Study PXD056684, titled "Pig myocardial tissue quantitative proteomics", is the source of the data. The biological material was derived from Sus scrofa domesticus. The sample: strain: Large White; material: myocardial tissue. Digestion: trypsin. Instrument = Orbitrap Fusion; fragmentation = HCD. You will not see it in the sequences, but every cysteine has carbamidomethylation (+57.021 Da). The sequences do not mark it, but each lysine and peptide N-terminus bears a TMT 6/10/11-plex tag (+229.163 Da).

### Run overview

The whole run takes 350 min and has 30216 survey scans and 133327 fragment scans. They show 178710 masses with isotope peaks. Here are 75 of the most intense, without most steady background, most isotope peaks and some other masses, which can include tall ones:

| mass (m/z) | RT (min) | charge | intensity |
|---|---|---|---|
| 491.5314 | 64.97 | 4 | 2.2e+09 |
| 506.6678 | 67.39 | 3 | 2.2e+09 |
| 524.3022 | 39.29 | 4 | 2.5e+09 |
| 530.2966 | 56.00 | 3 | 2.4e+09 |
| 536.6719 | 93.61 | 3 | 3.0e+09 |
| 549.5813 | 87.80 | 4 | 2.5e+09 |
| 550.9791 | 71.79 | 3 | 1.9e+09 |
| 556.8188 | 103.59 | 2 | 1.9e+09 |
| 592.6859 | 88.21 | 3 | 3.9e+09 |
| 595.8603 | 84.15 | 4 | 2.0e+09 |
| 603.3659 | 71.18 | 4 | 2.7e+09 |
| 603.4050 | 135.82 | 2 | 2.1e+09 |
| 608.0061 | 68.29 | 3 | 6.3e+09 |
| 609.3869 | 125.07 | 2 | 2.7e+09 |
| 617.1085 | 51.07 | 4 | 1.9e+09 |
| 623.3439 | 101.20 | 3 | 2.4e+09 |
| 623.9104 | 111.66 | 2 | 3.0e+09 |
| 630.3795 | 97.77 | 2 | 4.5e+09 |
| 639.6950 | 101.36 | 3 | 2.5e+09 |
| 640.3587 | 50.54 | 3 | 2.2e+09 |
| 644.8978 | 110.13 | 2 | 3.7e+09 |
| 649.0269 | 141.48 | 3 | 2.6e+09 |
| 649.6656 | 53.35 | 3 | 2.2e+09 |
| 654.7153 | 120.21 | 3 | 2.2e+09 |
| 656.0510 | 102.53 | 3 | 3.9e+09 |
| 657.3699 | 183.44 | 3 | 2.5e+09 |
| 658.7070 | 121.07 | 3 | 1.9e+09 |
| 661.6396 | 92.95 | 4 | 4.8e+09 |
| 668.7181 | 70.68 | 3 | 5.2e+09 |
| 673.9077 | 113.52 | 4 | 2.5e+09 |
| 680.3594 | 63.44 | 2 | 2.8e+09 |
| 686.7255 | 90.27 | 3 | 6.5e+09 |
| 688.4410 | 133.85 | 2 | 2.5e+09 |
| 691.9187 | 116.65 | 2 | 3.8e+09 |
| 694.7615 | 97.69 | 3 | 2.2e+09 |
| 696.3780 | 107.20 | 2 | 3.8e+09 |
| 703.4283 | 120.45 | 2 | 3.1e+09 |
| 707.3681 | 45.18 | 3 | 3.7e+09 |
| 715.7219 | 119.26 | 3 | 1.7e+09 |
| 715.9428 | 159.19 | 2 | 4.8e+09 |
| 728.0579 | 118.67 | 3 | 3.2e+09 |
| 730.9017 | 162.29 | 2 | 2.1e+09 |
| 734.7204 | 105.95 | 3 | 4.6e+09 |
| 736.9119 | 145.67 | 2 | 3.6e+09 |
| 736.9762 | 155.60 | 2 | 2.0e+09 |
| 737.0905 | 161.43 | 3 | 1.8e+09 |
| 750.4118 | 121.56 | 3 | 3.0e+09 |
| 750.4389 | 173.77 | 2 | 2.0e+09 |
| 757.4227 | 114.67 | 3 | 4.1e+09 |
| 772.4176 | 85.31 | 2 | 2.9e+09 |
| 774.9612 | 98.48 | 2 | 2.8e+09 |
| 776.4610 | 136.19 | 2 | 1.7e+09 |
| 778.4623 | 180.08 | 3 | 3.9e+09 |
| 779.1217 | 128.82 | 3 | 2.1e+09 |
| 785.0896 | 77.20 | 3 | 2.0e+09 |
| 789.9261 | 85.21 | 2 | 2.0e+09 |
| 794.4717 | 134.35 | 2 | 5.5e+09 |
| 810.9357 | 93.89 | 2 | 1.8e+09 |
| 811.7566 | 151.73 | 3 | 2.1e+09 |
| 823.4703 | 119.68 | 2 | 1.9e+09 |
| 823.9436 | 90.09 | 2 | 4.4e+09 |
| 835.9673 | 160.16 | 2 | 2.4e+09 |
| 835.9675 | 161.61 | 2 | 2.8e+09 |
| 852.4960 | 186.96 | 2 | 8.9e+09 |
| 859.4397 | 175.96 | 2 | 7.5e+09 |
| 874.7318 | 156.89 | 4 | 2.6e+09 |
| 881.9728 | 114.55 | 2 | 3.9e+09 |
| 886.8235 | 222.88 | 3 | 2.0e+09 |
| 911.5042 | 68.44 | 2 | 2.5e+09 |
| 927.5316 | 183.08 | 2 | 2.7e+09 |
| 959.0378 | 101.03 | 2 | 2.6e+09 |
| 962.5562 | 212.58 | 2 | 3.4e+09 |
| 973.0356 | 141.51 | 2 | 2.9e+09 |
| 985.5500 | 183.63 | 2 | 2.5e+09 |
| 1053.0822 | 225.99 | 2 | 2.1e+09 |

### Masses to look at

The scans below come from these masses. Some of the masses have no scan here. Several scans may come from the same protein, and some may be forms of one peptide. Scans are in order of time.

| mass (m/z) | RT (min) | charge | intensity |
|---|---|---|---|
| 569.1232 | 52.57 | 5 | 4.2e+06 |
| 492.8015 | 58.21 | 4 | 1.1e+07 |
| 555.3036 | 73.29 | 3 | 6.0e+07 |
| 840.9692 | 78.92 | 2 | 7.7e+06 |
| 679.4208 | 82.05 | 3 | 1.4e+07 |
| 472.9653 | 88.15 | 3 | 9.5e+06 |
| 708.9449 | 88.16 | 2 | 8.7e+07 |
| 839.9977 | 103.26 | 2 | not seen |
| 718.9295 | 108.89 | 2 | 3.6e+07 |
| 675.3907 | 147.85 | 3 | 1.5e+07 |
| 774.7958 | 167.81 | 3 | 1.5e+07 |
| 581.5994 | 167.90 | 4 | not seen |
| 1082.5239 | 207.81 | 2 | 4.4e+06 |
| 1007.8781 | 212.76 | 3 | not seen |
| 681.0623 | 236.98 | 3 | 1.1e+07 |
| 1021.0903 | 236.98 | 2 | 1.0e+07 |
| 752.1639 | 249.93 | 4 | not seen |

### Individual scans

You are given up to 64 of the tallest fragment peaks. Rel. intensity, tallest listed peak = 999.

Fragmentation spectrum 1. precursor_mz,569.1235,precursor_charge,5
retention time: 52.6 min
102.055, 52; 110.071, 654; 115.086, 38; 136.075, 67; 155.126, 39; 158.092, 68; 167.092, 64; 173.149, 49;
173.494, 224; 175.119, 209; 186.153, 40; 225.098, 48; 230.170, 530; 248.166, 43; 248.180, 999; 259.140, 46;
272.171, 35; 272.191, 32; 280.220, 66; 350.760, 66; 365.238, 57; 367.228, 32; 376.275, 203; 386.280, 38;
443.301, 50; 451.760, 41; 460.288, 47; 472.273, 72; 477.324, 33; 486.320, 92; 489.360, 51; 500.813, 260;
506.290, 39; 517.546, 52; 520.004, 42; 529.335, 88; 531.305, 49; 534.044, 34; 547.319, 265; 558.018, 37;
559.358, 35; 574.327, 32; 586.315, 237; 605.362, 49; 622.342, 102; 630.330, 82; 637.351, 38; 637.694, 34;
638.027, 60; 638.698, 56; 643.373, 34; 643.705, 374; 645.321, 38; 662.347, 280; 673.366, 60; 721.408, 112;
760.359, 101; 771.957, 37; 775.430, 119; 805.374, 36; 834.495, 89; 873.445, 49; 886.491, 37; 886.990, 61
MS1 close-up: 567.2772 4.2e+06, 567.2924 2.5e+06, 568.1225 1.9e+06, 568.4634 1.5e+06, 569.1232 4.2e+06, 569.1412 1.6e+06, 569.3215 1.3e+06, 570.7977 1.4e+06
Annotated peaks:
102.055 → imm E
110.071 → imm H
158.092 → y1-NH3
175.119 → y1
230.170 → whole tag
259.140 → y2-NH3
350.760 → b2^2+
386.280 → b3^2+
443.301 → b4^2+
486.320 → b7^3+
500.813 → b5^2+
529.335 → b8^3+
547.319 → y5
605.362 → b10^3+
643.705 → b11^3+
645.321 → y6-NH3
662.347 → y6
775.430 → y7
Match: KLANDVKENNDHLN(deam)GLTTR via the M+1 peak
Confidence in the match: very likely, 90%
Protein: Laminin subunit alpha-2 (A0A8D1EP26)

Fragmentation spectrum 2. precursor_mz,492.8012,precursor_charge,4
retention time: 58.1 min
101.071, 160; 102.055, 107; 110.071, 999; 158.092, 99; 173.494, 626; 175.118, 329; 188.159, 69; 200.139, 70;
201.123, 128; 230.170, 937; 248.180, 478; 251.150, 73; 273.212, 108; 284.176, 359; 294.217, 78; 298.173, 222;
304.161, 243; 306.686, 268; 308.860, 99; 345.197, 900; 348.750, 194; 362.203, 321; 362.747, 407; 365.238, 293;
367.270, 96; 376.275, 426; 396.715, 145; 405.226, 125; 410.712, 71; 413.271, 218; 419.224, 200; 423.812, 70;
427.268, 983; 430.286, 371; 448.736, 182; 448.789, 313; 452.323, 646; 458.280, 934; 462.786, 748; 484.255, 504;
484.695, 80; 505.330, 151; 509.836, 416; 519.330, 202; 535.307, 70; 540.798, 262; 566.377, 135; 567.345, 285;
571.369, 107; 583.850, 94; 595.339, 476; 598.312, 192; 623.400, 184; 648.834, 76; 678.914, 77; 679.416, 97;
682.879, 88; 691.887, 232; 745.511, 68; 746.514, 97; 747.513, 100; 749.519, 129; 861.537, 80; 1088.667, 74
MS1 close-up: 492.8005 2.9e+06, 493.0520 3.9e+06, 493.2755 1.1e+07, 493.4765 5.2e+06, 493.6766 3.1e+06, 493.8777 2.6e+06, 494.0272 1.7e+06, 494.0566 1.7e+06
Annotated peaks:
101.071 → imm Q
110.071 → imm H
230.170 → whole tag
298.173 → b3^2+
345.197 → b1
362.203 → b4^2+
367.270 → y2^2+
376.275 → y1
410.712 → b5-NH3^2+
419.224 → b5^2+
423.812 → y3^2+
430.286 → a2
452.323 → y4^2+
458.280 → b2
509.836 → y5^2+
566.377 → y6^2+
567.345 → a3
595.339 → b3
623.400 → y7^2+
678.914 → y8-NH3^2+
679.416 → y8-NH3^2+ iso1
Match: DLHQNLDGLKK
Confidence in the match: near certain, 99%
Protein: Laminin subunit alpha-2 (A0A8D1EP26)

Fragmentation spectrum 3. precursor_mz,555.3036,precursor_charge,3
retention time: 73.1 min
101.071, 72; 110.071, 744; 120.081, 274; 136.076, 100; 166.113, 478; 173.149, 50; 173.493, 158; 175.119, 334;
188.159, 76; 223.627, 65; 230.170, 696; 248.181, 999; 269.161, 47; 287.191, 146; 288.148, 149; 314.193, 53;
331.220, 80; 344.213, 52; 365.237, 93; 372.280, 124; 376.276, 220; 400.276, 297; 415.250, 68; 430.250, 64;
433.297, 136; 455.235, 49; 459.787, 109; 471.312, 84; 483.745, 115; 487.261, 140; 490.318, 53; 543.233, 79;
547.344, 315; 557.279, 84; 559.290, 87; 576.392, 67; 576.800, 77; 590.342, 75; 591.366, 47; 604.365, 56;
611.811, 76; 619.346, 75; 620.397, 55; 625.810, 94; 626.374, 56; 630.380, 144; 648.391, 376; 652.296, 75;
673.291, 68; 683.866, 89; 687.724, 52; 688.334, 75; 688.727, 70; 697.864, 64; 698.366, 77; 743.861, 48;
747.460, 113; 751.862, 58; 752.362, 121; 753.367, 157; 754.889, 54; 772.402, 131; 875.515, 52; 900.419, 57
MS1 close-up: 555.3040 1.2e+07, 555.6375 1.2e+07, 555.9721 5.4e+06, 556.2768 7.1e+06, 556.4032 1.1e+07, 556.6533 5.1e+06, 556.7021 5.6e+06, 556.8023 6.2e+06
Annotated peaks:
101.071 → imm Q
120.081 → imm F
166.113 → y2^2+
175.119 → y1
223.627 → y3^2+
230.170 → whole tag
287.191 → b1
288.148 → y4^2+
314.193 → y2-NH3
331.220 → y2
372.280 → a2
400.276 → b2
547.344 → b3
557.279 → y4-H2O
620.397 → a4
630.380 → b4-H2O
648.391 → b4
673.291 → y5-NH3
747.460 → b5
875.515 → b6
900.419 → y7-NH3
Match: GIFTVQVDEDRR
Confidence in the match: near certain, 99%
Protein: Laminin subunit alpha-2 (A0A8D1EP26)

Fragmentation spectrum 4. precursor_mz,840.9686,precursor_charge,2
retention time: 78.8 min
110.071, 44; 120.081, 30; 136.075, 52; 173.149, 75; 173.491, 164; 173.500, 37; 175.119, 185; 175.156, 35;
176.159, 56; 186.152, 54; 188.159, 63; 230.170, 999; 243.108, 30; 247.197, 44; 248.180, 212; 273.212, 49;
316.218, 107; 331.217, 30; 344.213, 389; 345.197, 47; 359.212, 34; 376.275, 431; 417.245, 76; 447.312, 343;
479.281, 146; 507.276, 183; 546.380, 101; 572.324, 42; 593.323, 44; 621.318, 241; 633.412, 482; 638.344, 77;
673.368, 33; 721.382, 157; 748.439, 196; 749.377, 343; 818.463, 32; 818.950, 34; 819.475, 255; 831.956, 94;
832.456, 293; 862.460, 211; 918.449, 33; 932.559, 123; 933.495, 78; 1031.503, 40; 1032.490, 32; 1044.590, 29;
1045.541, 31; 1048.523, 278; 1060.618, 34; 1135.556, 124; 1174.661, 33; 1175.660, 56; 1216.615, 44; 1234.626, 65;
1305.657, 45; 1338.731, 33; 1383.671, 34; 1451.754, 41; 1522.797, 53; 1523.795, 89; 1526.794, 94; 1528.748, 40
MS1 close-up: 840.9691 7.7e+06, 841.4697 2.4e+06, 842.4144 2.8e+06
Annotated peaks:
136.075 → imm Y
230.170 → whole tag
243.108 → int(NQ)
316.218 → a1
344.213 → b1
376.275 → y1
447.312 → y2
479.281 → a2
507.276 → b2
546.380 → y3
593.323 → a3
621.318 → b3
633.412 → y4
721.382 → a4
748.439 → y5
749.377 → b4
819.475 → y6
831.956 → parent-H2O^2+
832.456 → parent-NH3^2+
862.460 → b5
932.559 → y7
933.495 → b6
1031.503 → b7-NH3
1048.523 → b7
1060.618 → y8
1135.556 → b8
1174.661 → y9
1216.615 → b9-H2O
1234.626 → b9
1305.657 → b10
Match: NYNQLADSVAK
Confidence in the match: near certain, 99%
Protein: Laminin subunit alpha-2 (A0A8D1EP26)

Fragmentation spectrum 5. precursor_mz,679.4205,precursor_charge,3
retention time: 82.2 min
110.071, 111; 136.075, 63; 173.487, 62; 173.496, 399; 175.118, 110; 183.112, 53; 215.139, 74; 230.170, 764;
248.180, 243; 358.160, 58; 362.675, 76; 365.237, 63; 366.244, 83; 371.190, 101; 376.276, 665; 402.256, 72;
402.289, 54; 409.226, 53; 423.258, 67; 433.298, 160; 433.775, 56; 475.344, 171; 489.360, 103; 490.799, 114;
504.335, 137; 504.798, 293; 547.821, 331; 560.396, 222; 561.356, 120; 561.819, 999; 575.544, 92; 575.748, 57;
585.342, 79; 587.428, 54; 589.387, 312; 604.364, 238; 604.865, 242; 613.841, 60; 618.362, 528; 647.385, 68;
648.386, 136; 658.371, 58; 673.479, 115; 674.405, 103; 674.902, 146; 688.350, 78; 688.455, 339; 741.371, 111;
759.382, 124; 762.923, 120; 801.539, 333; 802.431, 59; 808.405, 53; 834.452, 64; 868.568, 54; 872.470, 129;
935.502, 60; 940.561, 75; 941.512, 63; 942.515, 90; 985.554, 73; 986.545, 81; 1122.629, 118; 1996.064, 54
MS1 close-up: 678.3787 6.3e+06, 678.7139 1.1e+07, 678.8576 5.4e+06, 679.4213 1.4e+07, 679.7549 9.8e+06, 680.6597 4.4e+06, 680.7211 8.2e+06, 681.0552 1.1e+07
Annotated peaks:
136.075 → imm Y
230.170 → whole tag
366.244 → b3^2+
376.276 → y1
475.344 → y2
504.798 → b5^2+
561.819 → b6^2+
587.428 → b1
589.387 → y3
618.362 → b7^2+
674.902 → b8^2+
688.455 → y4
801.539 → y5
1122.629 → b6
Match: KGSYNNIIVNVK
Confidence in the match: near certain, 99%
Protein: Laminin subunit alpha-2 (A0A8D1EP26)

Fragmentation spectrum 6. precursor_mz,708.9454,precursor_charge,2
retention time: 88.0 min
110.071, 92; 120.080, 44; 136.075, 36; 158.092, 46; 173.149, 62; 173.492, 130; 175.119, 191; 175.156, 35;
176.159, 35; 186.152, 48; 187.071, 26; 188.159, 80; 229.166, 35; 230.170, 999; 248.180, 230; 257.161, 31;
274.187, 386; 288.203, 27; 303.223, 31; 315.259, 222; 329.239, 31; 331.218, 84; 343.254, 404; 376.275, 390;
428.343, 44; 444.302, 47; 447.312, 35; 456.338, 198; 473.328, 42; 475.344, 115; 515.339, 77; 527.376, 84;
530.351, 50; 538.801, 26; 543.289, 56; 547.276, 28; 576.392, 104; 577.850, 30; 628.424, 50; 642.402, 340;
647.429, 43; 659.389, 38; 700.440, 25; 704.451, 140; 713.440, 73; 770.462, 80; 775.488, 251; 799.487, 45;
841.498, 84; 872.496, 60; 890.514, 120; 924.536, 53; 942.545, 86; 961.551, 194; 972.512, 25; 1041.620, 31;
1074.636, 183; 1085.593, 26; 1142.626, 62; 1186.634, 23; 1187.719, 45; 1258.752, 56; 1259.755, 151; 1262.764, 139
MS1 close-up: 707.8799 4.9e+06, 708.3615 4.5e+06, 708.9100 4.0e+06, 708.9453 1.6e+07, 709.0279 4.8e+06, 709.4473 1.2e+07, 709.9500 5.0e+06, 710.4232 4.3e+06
Annotated peaks:
187.071 → int(AD)
230.170 → whole tag
315.259 → a1
343.254 → b1
376.275 → y1
428.343 → a2
456.338 → b2
475.344 → y2
527.376 → b3
576.392 → y3
642.402 → b4
647.429 → y4
704.451 → y5
713.440 → b5
770.462 → b6
775.488 → y6
841.498 → b7
872.496 → y7-H2O
890.514 → y7
924.536 → b8-H2O
942.545 → b8
961.551 → y8
1041.620 → b9
1074.636 → y9
Match: IIADAGATVK
Confidence in the match: near certain, 99%
Protein: Laminin subunit alpha-2 (A0A8D1EP26)

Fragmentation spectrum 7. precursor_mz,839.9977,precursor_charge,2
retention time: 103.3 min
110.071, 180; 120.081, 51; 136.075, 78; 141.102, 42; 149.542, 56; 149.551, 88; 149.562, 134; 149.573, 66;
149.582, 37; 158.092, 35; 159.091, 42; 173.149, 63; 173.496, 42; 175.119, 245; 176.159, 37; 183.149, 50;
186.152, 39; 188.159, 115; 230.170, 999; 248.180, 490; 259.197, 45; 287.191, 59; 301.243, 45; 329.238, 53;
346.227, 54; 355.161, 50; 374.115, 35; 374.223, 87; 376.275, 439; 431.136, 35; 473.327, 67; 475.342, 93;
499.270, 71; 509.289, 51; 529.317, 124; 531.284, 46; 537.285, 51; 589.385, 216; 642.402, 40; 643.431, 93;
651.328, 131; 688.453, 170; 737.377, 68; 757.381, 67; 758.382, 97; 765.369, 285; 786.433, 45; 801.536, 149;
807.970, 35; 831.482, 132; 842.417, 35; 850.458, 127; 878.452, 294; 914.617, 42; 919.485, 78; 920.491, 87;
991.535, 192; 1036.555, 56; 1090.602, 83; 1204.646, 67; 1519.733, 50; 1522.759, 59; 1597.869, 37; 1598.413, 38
Compared with scan 5, this peptide measures about 357.26 Da lighter. Recurring here: that scan's y1, y2, y3, y4 and y5. Shifted by that mass: scan 5's b6 to 765.369 (b5 here).
Annotated peaks:
136.075 → imm Y
230.170 → whole tag
259.197 → a1
287.191 → b1
346.227 → a2
374.223 → b2
376.275 → y1
475.342 → y2
509.289 → a3
537.285 → b3
589.385 → y3
651.328 → b4
688.453 → y4
737.377 → a5
765.369 → b5
801.536 → y5
831.482 → parent-NH3^2+
850.458 → a6
878.452 → b6
914.617 → y6
991.535 → b7
1090.602 → b8
1204.646 → b9
Match: GSYNNIIVNVK
Confidence in the match: near certain, 99%
Protein: Laminin subunit alpha-2 (A0A8D1EP26)

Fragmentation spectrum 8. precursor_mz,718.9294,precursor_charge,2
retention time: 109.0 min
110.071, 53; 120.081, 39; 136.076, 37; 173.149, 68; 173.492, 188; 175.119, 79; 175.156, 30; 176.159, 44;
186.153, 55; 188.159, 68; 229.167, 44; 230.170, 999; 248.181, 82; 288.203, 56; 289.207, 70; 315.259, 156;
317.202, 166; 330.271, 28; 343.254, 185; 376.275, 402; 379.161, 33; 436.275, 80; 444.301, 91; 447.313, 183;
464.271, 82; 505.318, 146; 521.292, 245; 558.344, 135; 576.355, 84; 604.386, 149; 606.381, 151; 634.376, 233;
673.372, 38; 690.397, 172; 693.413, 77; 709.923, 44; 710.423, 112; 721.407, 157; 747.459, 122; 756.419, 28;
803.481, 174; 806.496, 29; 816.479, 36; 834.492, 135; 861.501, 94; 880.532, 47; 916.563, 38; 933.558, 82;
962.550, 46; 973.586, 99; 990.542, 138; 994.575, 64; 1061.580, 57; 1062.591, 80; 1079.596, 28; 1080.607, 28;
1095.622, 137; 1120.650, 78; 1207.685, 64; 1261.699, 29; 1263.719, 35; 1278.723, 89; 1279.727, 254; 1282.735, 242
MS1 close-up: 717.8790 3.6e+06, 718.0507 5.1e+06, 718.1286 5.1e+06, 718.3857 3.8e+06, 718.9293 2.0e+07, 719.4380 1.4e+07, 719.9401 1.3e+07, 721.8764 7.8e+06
Annotated peaks:
120.081 → imm F
230.170 → whole tag
289.207 → a1
317.202 → b1
376.275 → y1
436.275 → a2
447.313 → y2
464.271 → b2
521.292 → b3
558.344 → y3-H2O
576.355 → y3
606.381 → a4
634.376 → b4
673.372 → y4-NH3
690.397 → y4
709.923 → parent-H2O^2+
747.459 → b5
803.481 → y5
861.501 → b6
916.563 → y6
962.550 → a7
973.586 → y7
990.542 → b7
1061.580 → b8
1120.650 → y8
Match: SFGILNEAK
Confidence in the match: near certain, 99%
Protein: Laminin subunit alpha-2 (A0A8D1EP26)

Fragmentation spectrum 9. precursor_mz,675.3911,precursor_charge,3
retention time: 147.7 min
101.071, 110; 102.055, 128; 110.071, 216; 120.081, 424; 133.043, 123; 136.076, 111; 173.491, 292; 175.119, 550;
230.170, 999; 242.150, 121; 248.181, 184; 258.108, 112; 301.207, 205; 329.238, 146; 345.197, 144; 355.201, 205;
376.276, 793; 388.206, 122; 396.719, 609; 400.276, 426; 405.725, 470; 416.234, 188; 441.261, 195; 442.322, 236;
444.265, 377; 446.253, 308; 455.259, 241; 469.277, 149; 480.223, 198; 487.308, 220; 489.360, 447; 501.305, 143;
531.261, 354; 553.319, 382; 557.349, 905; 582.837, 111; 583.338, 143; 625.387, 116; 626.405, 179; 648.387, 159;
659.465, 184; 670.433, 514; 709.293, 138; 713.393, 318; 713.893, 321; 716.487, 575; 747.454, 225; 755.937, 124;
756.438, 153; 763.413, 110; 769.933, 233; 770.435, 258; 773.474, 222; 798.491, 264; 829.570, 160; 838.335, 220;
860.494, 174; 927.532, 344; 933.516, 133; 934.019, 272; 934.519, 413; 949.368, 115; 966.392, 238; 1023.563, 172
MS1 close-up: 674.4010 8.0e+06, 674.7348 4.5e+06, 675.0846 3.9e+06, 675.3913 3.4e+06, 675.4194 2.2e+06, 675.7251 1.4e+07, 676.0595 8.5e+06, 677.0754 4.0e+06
Annotated peaks:
120.081 → imm F
136.076 → imm Y
175.119 → y1
230.170 → whole tag
301.207 → b1
416.234 → b2
469.277 → y4-NH3
501.305 → b5^2+
531.261 → b3
582.837 → b6^2+
583.338 → b6^2+ iso1
713.393 → b9^2+
713.893 → b9^2+ iso1
747.454 → y11^2+
769.933 → b10^2+
770.435 → b10^2+ iso1
860.494 → y8
1023.563 → y9
Match: ADDKIYFGGLPTLR
Confidence in the match: near certain, 99%
Protein: Laminin subunit alpha-2 (A0A8D1EP26)

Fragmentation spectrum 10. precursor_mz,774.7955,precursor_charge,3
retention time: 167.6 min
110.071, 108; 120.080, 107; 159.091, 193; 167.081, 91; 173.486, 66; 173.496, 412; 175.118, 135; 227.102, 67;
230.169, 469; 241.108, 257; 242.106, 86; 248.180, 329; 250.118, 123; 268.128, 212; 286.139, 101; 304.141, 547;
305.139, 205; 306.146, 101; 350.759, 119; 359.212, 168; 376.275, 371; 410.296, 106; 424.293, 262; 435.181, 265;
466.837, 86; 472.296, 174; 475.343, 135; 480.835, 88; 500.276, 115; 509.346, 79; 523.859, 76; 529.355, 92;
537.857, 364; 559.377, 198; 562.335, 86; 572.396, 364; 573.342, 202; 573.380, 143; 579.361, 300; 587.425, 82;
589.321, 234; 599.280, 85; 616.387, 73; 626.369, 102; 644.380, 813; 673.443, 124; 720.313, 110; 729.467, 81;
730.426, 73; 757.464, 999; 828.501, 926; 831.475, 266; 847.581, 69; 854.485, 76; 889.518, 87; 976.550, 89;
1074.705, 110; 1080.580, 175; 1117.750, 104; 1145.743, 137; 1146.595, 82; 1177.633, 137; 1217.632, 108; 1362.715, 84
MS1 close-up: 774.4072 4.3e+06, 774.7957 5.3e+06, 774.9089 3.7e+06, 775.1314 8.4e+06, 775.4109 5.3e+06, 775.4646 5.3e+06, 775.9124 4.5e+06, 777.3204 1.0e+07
Annotated peaks:
120.080 → imm F
175.118 → y1
230.169 → whole tag
350.759 → b2^2+
424.293 → b3^2+
480.835 → b4^2+
509.346 → b5^2+
537.857 → b6^2+
562.335 → y5-NH3
573.380 → b7^2+
579.361 → y5
587.425 → b1
589.321 → y10^2+
599.280 → int(PPEFQ)
847.581 → b3
854.485 → y7
1074.705 → b6
1080.580 → y9
1117.750 → a7
1145.743 → b7
1177.633 → y10
1362.715 → y13
Match: KLFIGGAPPEFQPPPLR
Confidence in the match: near certain, 99%
Protein: Laminin subunit alpha-2 (A0A8D1EP26)

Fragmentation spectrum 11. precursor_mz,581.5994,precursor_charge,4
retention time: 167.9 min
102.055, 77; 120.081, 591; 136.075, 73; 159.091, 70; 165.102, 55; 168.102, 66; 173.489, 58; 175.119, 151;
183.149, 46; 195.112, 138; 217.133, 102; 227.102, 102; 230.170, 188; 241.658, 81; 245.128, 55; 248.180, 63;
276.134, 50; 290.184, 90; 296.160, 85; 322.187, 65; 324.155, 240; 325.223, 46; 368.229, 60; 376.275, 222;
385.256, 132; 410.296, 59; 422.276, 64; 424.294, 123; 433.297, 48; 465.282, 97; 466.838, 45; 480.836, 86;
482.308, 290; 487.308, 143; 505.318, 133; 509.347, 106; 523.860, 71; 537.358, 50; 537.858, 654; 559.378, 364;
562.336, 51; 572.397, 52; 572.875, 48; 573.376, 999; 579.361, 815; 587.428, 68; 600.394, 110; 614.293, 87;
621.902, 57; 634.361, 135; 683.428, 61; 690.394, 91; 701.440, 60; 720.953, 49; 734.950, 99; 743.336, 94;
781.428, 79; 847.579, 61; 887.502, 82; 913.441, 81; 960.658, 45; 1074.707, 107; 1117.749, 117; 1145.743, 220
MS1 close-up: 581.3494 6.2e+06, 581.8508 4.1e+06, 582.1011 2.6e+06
Annotated peaks:
102.055 → imm E
120.081 → imm F
175.119 → y1
195.112 → int(PP)
227.102 → int(PE)
230.170 → whole tag
241.658 → y4^2+
276.134 → int(FQ)
290.184 → y5^2+
324.155 → int(PPE)
368.229 → y3-NH3
385.256 → y3
424.294 → b3^2+
465.282 → y4-NH3
480.836 → b4^2+
482.308 → y4
509.347 → b5^2+
537.858 → b6^2+
562.336 → y5-NH3
573.376 → b7^2+
579.361 → y5
587.428 → b1
621.902 → b8^2+
690.394 → y6-NH3
734.950 → b10^2+
847.579 → b3
960.658 → b4
1074.707 → b6
1117.749 → a7
1145.743 → b7
Match: KLFIGGAPPEFQPPPLR via the M+1 peak
Confidence in the match: near certain, 99%
Protein: Laminin subunit alpha-2 (A0A8D1EP26)

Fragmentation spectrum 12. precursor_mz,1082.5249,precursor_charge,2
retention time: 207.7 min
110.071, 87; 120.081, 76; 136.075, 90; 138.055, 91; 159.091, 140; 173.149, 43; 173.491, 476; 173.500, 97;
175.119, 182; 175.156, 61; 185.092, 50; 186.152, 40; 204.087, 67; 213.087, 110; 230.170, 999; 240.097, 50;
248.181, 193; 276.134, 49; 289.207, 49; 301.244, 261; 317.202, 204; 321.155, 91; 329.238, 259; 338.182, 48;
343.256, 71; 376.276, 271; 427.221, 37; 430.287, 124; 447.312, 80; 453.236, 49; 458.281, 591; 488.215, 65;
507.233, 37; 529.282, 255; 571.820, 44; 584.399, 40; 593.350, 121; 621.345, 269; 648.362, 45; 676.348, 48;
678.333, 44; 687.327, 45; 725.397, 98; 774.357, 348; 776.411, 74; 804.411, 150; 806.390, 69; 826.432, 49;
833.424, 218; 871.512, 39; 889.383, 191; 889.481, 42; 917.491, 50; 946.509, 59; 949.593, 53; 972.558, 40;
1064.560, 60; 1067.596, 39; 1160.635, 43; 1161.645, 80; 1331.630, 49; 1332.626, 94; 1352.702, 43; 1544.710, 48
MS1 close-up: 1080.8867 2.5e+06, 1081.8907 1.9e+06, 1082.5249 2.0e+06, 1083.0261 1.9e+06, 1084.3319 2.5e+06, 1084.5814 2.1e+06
Annotated peaks:
136.075 → imm Y
159.091 → imm W
175.119 → y1
230.170 → whole tag
301.244 → a1
321.155 → y2-NH3
329.238 → b1
338.182 → y2
427.221 → int(PDLT)
430.287 → a2
458.281 → b2
507.233 → y3-NH3
593.350 → a3
621.345 → b3
687.327 → y4
774.357 → y5
833.424 → b5
889.383 → y6
946.509 → b6
1160.635 → b8
1331.630 → y10
Match: VEYPDLTIDDSYWYR
Confidence in the match: near certain, 99%
Protein: Laminin subunit alpha-2 (A0A8D1EP26)

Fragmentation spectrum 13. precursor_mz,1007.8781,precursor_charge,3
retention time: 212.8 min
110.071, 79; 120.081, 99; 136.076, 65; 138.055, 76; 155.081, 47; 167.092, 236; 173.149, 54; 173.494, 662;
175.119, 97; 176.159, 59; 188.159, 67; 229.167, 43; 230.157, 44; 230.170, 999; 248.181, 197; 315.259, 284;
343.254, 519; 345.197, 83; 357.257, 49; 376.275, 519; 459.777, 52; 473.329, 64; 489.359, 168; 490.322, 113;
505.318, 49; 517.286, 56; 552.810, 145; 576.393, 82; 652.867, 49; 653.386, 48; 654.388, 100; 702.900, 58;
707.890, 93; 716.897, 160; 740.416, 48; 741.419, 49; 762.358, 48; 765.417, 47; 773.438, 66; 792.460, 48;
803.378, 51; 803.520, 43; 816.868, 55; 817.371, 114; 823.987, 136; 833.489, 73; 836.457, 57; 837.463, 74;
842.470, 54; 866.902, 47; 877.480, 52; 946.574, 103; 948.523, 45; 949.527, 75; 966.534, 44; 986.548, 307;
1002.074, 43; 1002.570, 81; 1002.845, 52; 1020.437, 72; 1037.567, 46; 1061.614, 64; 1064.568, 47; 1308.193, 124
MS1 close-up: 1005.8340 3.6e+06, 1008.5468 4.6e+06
Annotated peaks:
230.170 → whole tag
315.259 → a1
343.254 → b1
376.275 → y1
489.359 → y2
823.987 → y10^2+
833.489 → y5
946.574 → y6
986.548 → parent-CH4SO^3+
1002.074 → y13^2+
1002.570 → y13^2+ iso1
Match: LPTM(ox)SEDLQDKIDDLSQEIK
Confidence in the match: very likely, 90%
Protein: Laminin subunit alpha-2 (A0A8D1EP26)

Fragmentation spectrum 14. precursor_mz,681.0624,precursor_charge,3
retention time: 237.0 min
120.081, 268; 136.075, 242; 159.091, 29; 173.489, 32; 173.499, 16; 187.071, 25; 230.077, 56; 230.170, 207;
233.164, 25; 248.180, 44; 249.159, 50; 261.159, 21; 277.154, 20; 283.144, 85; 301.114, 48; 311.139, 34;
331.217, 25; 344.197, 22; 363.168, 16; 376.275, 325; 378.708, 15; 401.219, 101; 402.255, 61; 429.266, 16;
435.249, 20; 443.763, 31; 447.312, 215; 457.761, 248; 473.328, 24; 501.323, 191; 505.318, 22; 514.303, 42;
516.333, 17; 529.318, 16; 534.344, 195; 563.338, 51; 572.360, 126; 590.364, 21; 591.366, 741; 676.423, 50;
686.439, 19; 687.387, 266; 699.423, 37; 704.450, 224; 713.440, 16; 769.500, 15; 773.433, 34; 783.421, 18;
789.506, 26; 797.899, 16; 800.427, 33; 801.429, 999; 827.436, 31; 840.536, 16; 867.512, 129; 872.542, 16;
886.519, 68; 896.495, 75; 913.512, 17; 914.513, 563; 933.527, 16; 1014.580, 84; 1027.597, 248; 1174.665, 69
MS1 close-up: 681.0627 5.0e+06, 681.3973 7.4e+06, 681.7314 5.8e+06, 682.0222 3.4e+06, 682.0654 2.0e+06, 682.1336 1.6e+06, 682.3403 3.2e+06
Annotated peaks:
120.081 → imm F
136.075 → imm Y
187.071 → int(AD)
230.077 → int(DN)
230.170 → whole tag
233.164 → int(LF-CO)
249.159 → int(YL-CO)
261.159 → int(LF)
277.154 → int(YL)
283.144 → int(FY-CO)
301.114 → int(ADN)
311.139 → int(FY)
331.217 → b1
376.275 → y1
402.255 → b2
447.312 → y2
473.328 → a3
501.323 → b3
516.333 → y3-H2O
534.344 → y3
572.360 → b4
591.366 → y4
686.439 → y5-H2O
687.387 → b5
704.450 → y5
773.433 → a6
783.421 → b6-H2O
801.429 → b6
867.512 → y6
886.519 → a7
896.495 → b7-H2O
914.513 → b7
1014.580 → y7
1027.597 → b8
1174.665 → b9
Match: TAVADNLLFYLGSAK
Confidence in the match: near certain, 99%
Protein: Laminin subunit alpha-2 (A0A8D1EP26)

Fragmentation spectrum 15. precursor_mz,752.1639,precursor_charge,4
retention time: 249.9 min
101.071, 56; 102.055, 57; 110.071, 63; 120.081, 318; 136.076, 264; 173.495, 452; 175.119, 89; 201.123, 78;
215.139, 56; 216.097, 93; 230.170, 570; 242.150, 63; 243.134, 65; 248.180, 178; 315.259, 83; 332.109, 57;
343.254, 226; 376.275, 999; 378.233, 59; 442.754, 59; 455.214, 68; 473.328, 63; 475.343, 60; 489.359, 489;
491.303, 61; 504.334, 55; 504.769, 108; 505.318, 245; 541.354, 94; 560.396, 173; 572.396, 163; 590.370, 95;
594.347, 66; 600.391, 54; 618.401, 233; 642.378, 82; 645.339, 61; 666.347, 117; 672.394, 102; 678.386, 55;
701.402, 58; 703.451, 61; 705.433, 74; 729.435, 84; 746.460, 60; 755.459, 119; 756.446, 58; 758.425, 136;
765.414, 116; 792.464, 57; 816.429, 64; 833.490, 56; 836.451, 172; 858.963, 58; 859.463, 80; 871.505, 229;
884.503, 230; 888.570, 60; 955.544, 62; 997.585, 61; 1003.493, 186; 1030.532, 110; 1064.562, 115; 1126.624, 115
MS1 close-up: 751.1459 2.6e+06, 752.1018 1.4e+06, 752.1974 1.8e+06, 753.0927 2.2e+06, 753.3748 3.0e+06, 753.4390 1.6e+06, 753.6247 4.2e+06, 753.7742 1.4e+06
Compared with scan 13, the neutral mass is about 15.99 Da lighter. The peaks in common include scan 13's b1, y1, y2 and y5.
Annotated peaks:
101.071 → imm Q
102.055 → imm E
230.170 → whole tag
315.259 → a1
332.109 → int(SED)
343.254 → b1
376.275 → y1
489.359 → y2
541.354 → b3
600.391 → y3-H2O
618.401 → y3
672.394 → b4
701.402 → int(DKID)
729.435 → y4-NH3
746.460 → y4
833.490 → y5
858.963 → b11^2+
859.463 → b11^2+ iso1
1003.493 → b7
1030.532 → b14^2+
Match: LPTMSEDLQDKIDDLSQEIK
Confidence in the match: near certain, 99%
Protein: Laminin subunit alpha-2 (A0A8D1EP26)

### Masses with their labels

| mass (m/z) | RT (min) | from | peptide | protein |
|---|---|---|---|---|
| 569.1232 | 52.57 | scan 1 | KLANDVKENNDHLN(deam)GLTTR via the M+1 peak | Laminin subunit alpha-2 (A0A8D1EP26) |
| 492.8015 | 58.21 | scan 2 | DLHQNLDGLKK | Laminin subunit alpha-2 (A0A8D1EP26) |
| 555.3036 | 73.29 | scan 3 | GIFTVQVDEDRR | Laminin subunit alpha-2 (A0A8D1EP26) |
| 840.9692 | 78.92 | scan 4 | NYNQLADSVAK | Laminin subunit alpha-2 (A0A8D1EP26) |
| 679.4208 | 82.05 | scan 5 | KGSYNNIIVNVK | Laminin subunit alpha-2 (A0A8D1EP26) |
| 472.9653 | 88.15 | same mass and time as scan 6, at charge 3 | IIADAGATVK | Laminin subunit alpha-2 (A0A8D1EP26) |
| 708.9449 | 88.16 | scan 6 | IIADAGATVK | Laminin subunit alpha-2 (A0A8D1EP26) |
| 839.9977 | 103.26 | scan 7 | GSYNNIIVNVK | Laminin subunit alpha-2 (A0A8D1EP26) |
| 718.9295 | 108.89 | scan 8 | SFGILNEAK | Laminin subunit alpha-2 (A0A8D1EP26) |
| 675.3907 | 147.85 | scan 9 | ADDKIYFGGLPTLR | Laminin subunit alpha-2 (A0A8D1EP26) |
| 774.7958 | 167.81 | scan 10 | KLFIGGAPPEFQPPPLR | Laminin subunit alpha-2 (A0A8D1EP26) |
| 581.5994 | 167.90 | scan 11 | KLFIGGAPPEFQPPPLR via the M+1 peak | Laminin subunit alpha-2 (A0A8D1EP26) |
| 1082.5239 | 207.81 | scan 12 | VEYPDLTIDDSYWYR | Laminin subunit alpha-2 (A0A8D1EP26) |
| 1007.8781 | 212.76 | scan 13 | LPTM(ox)SEDLQDKIDDLSQEIK | Laminin subunit alpha-2 (A0A8D1EP26) |
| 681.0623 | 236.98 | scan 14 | TAVADNLLFYLGSAK | Laminin subunit alpha-2 (A0A8D1EP26) |
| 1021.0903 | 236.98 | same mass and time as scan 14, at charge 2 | TAVADNLLFYLGSAK | Laminin subunit alpha-2 (A0A8D1EP26) |
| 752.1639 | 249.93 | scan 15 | LPTMSEDLQDKIDDLSQEIK | Laminin subunit alpha-2 (A0A8D1EP26) |

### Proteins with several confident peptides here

- Scans 1, 2, 3, 4, 5, 6, 7, 8, 9, 10, 11, 12, 13, 14 and 15: 13 peptides of Laminin subunit alpha-2 (A0A8D1EP26). These scans cover residues 1868-1887, 1979-2006, 2062-2083, 2096-2105, 2169-2195, 2222-2236, 2469-2482, 2638-2649 and 2664-2680 of its 3128 residues.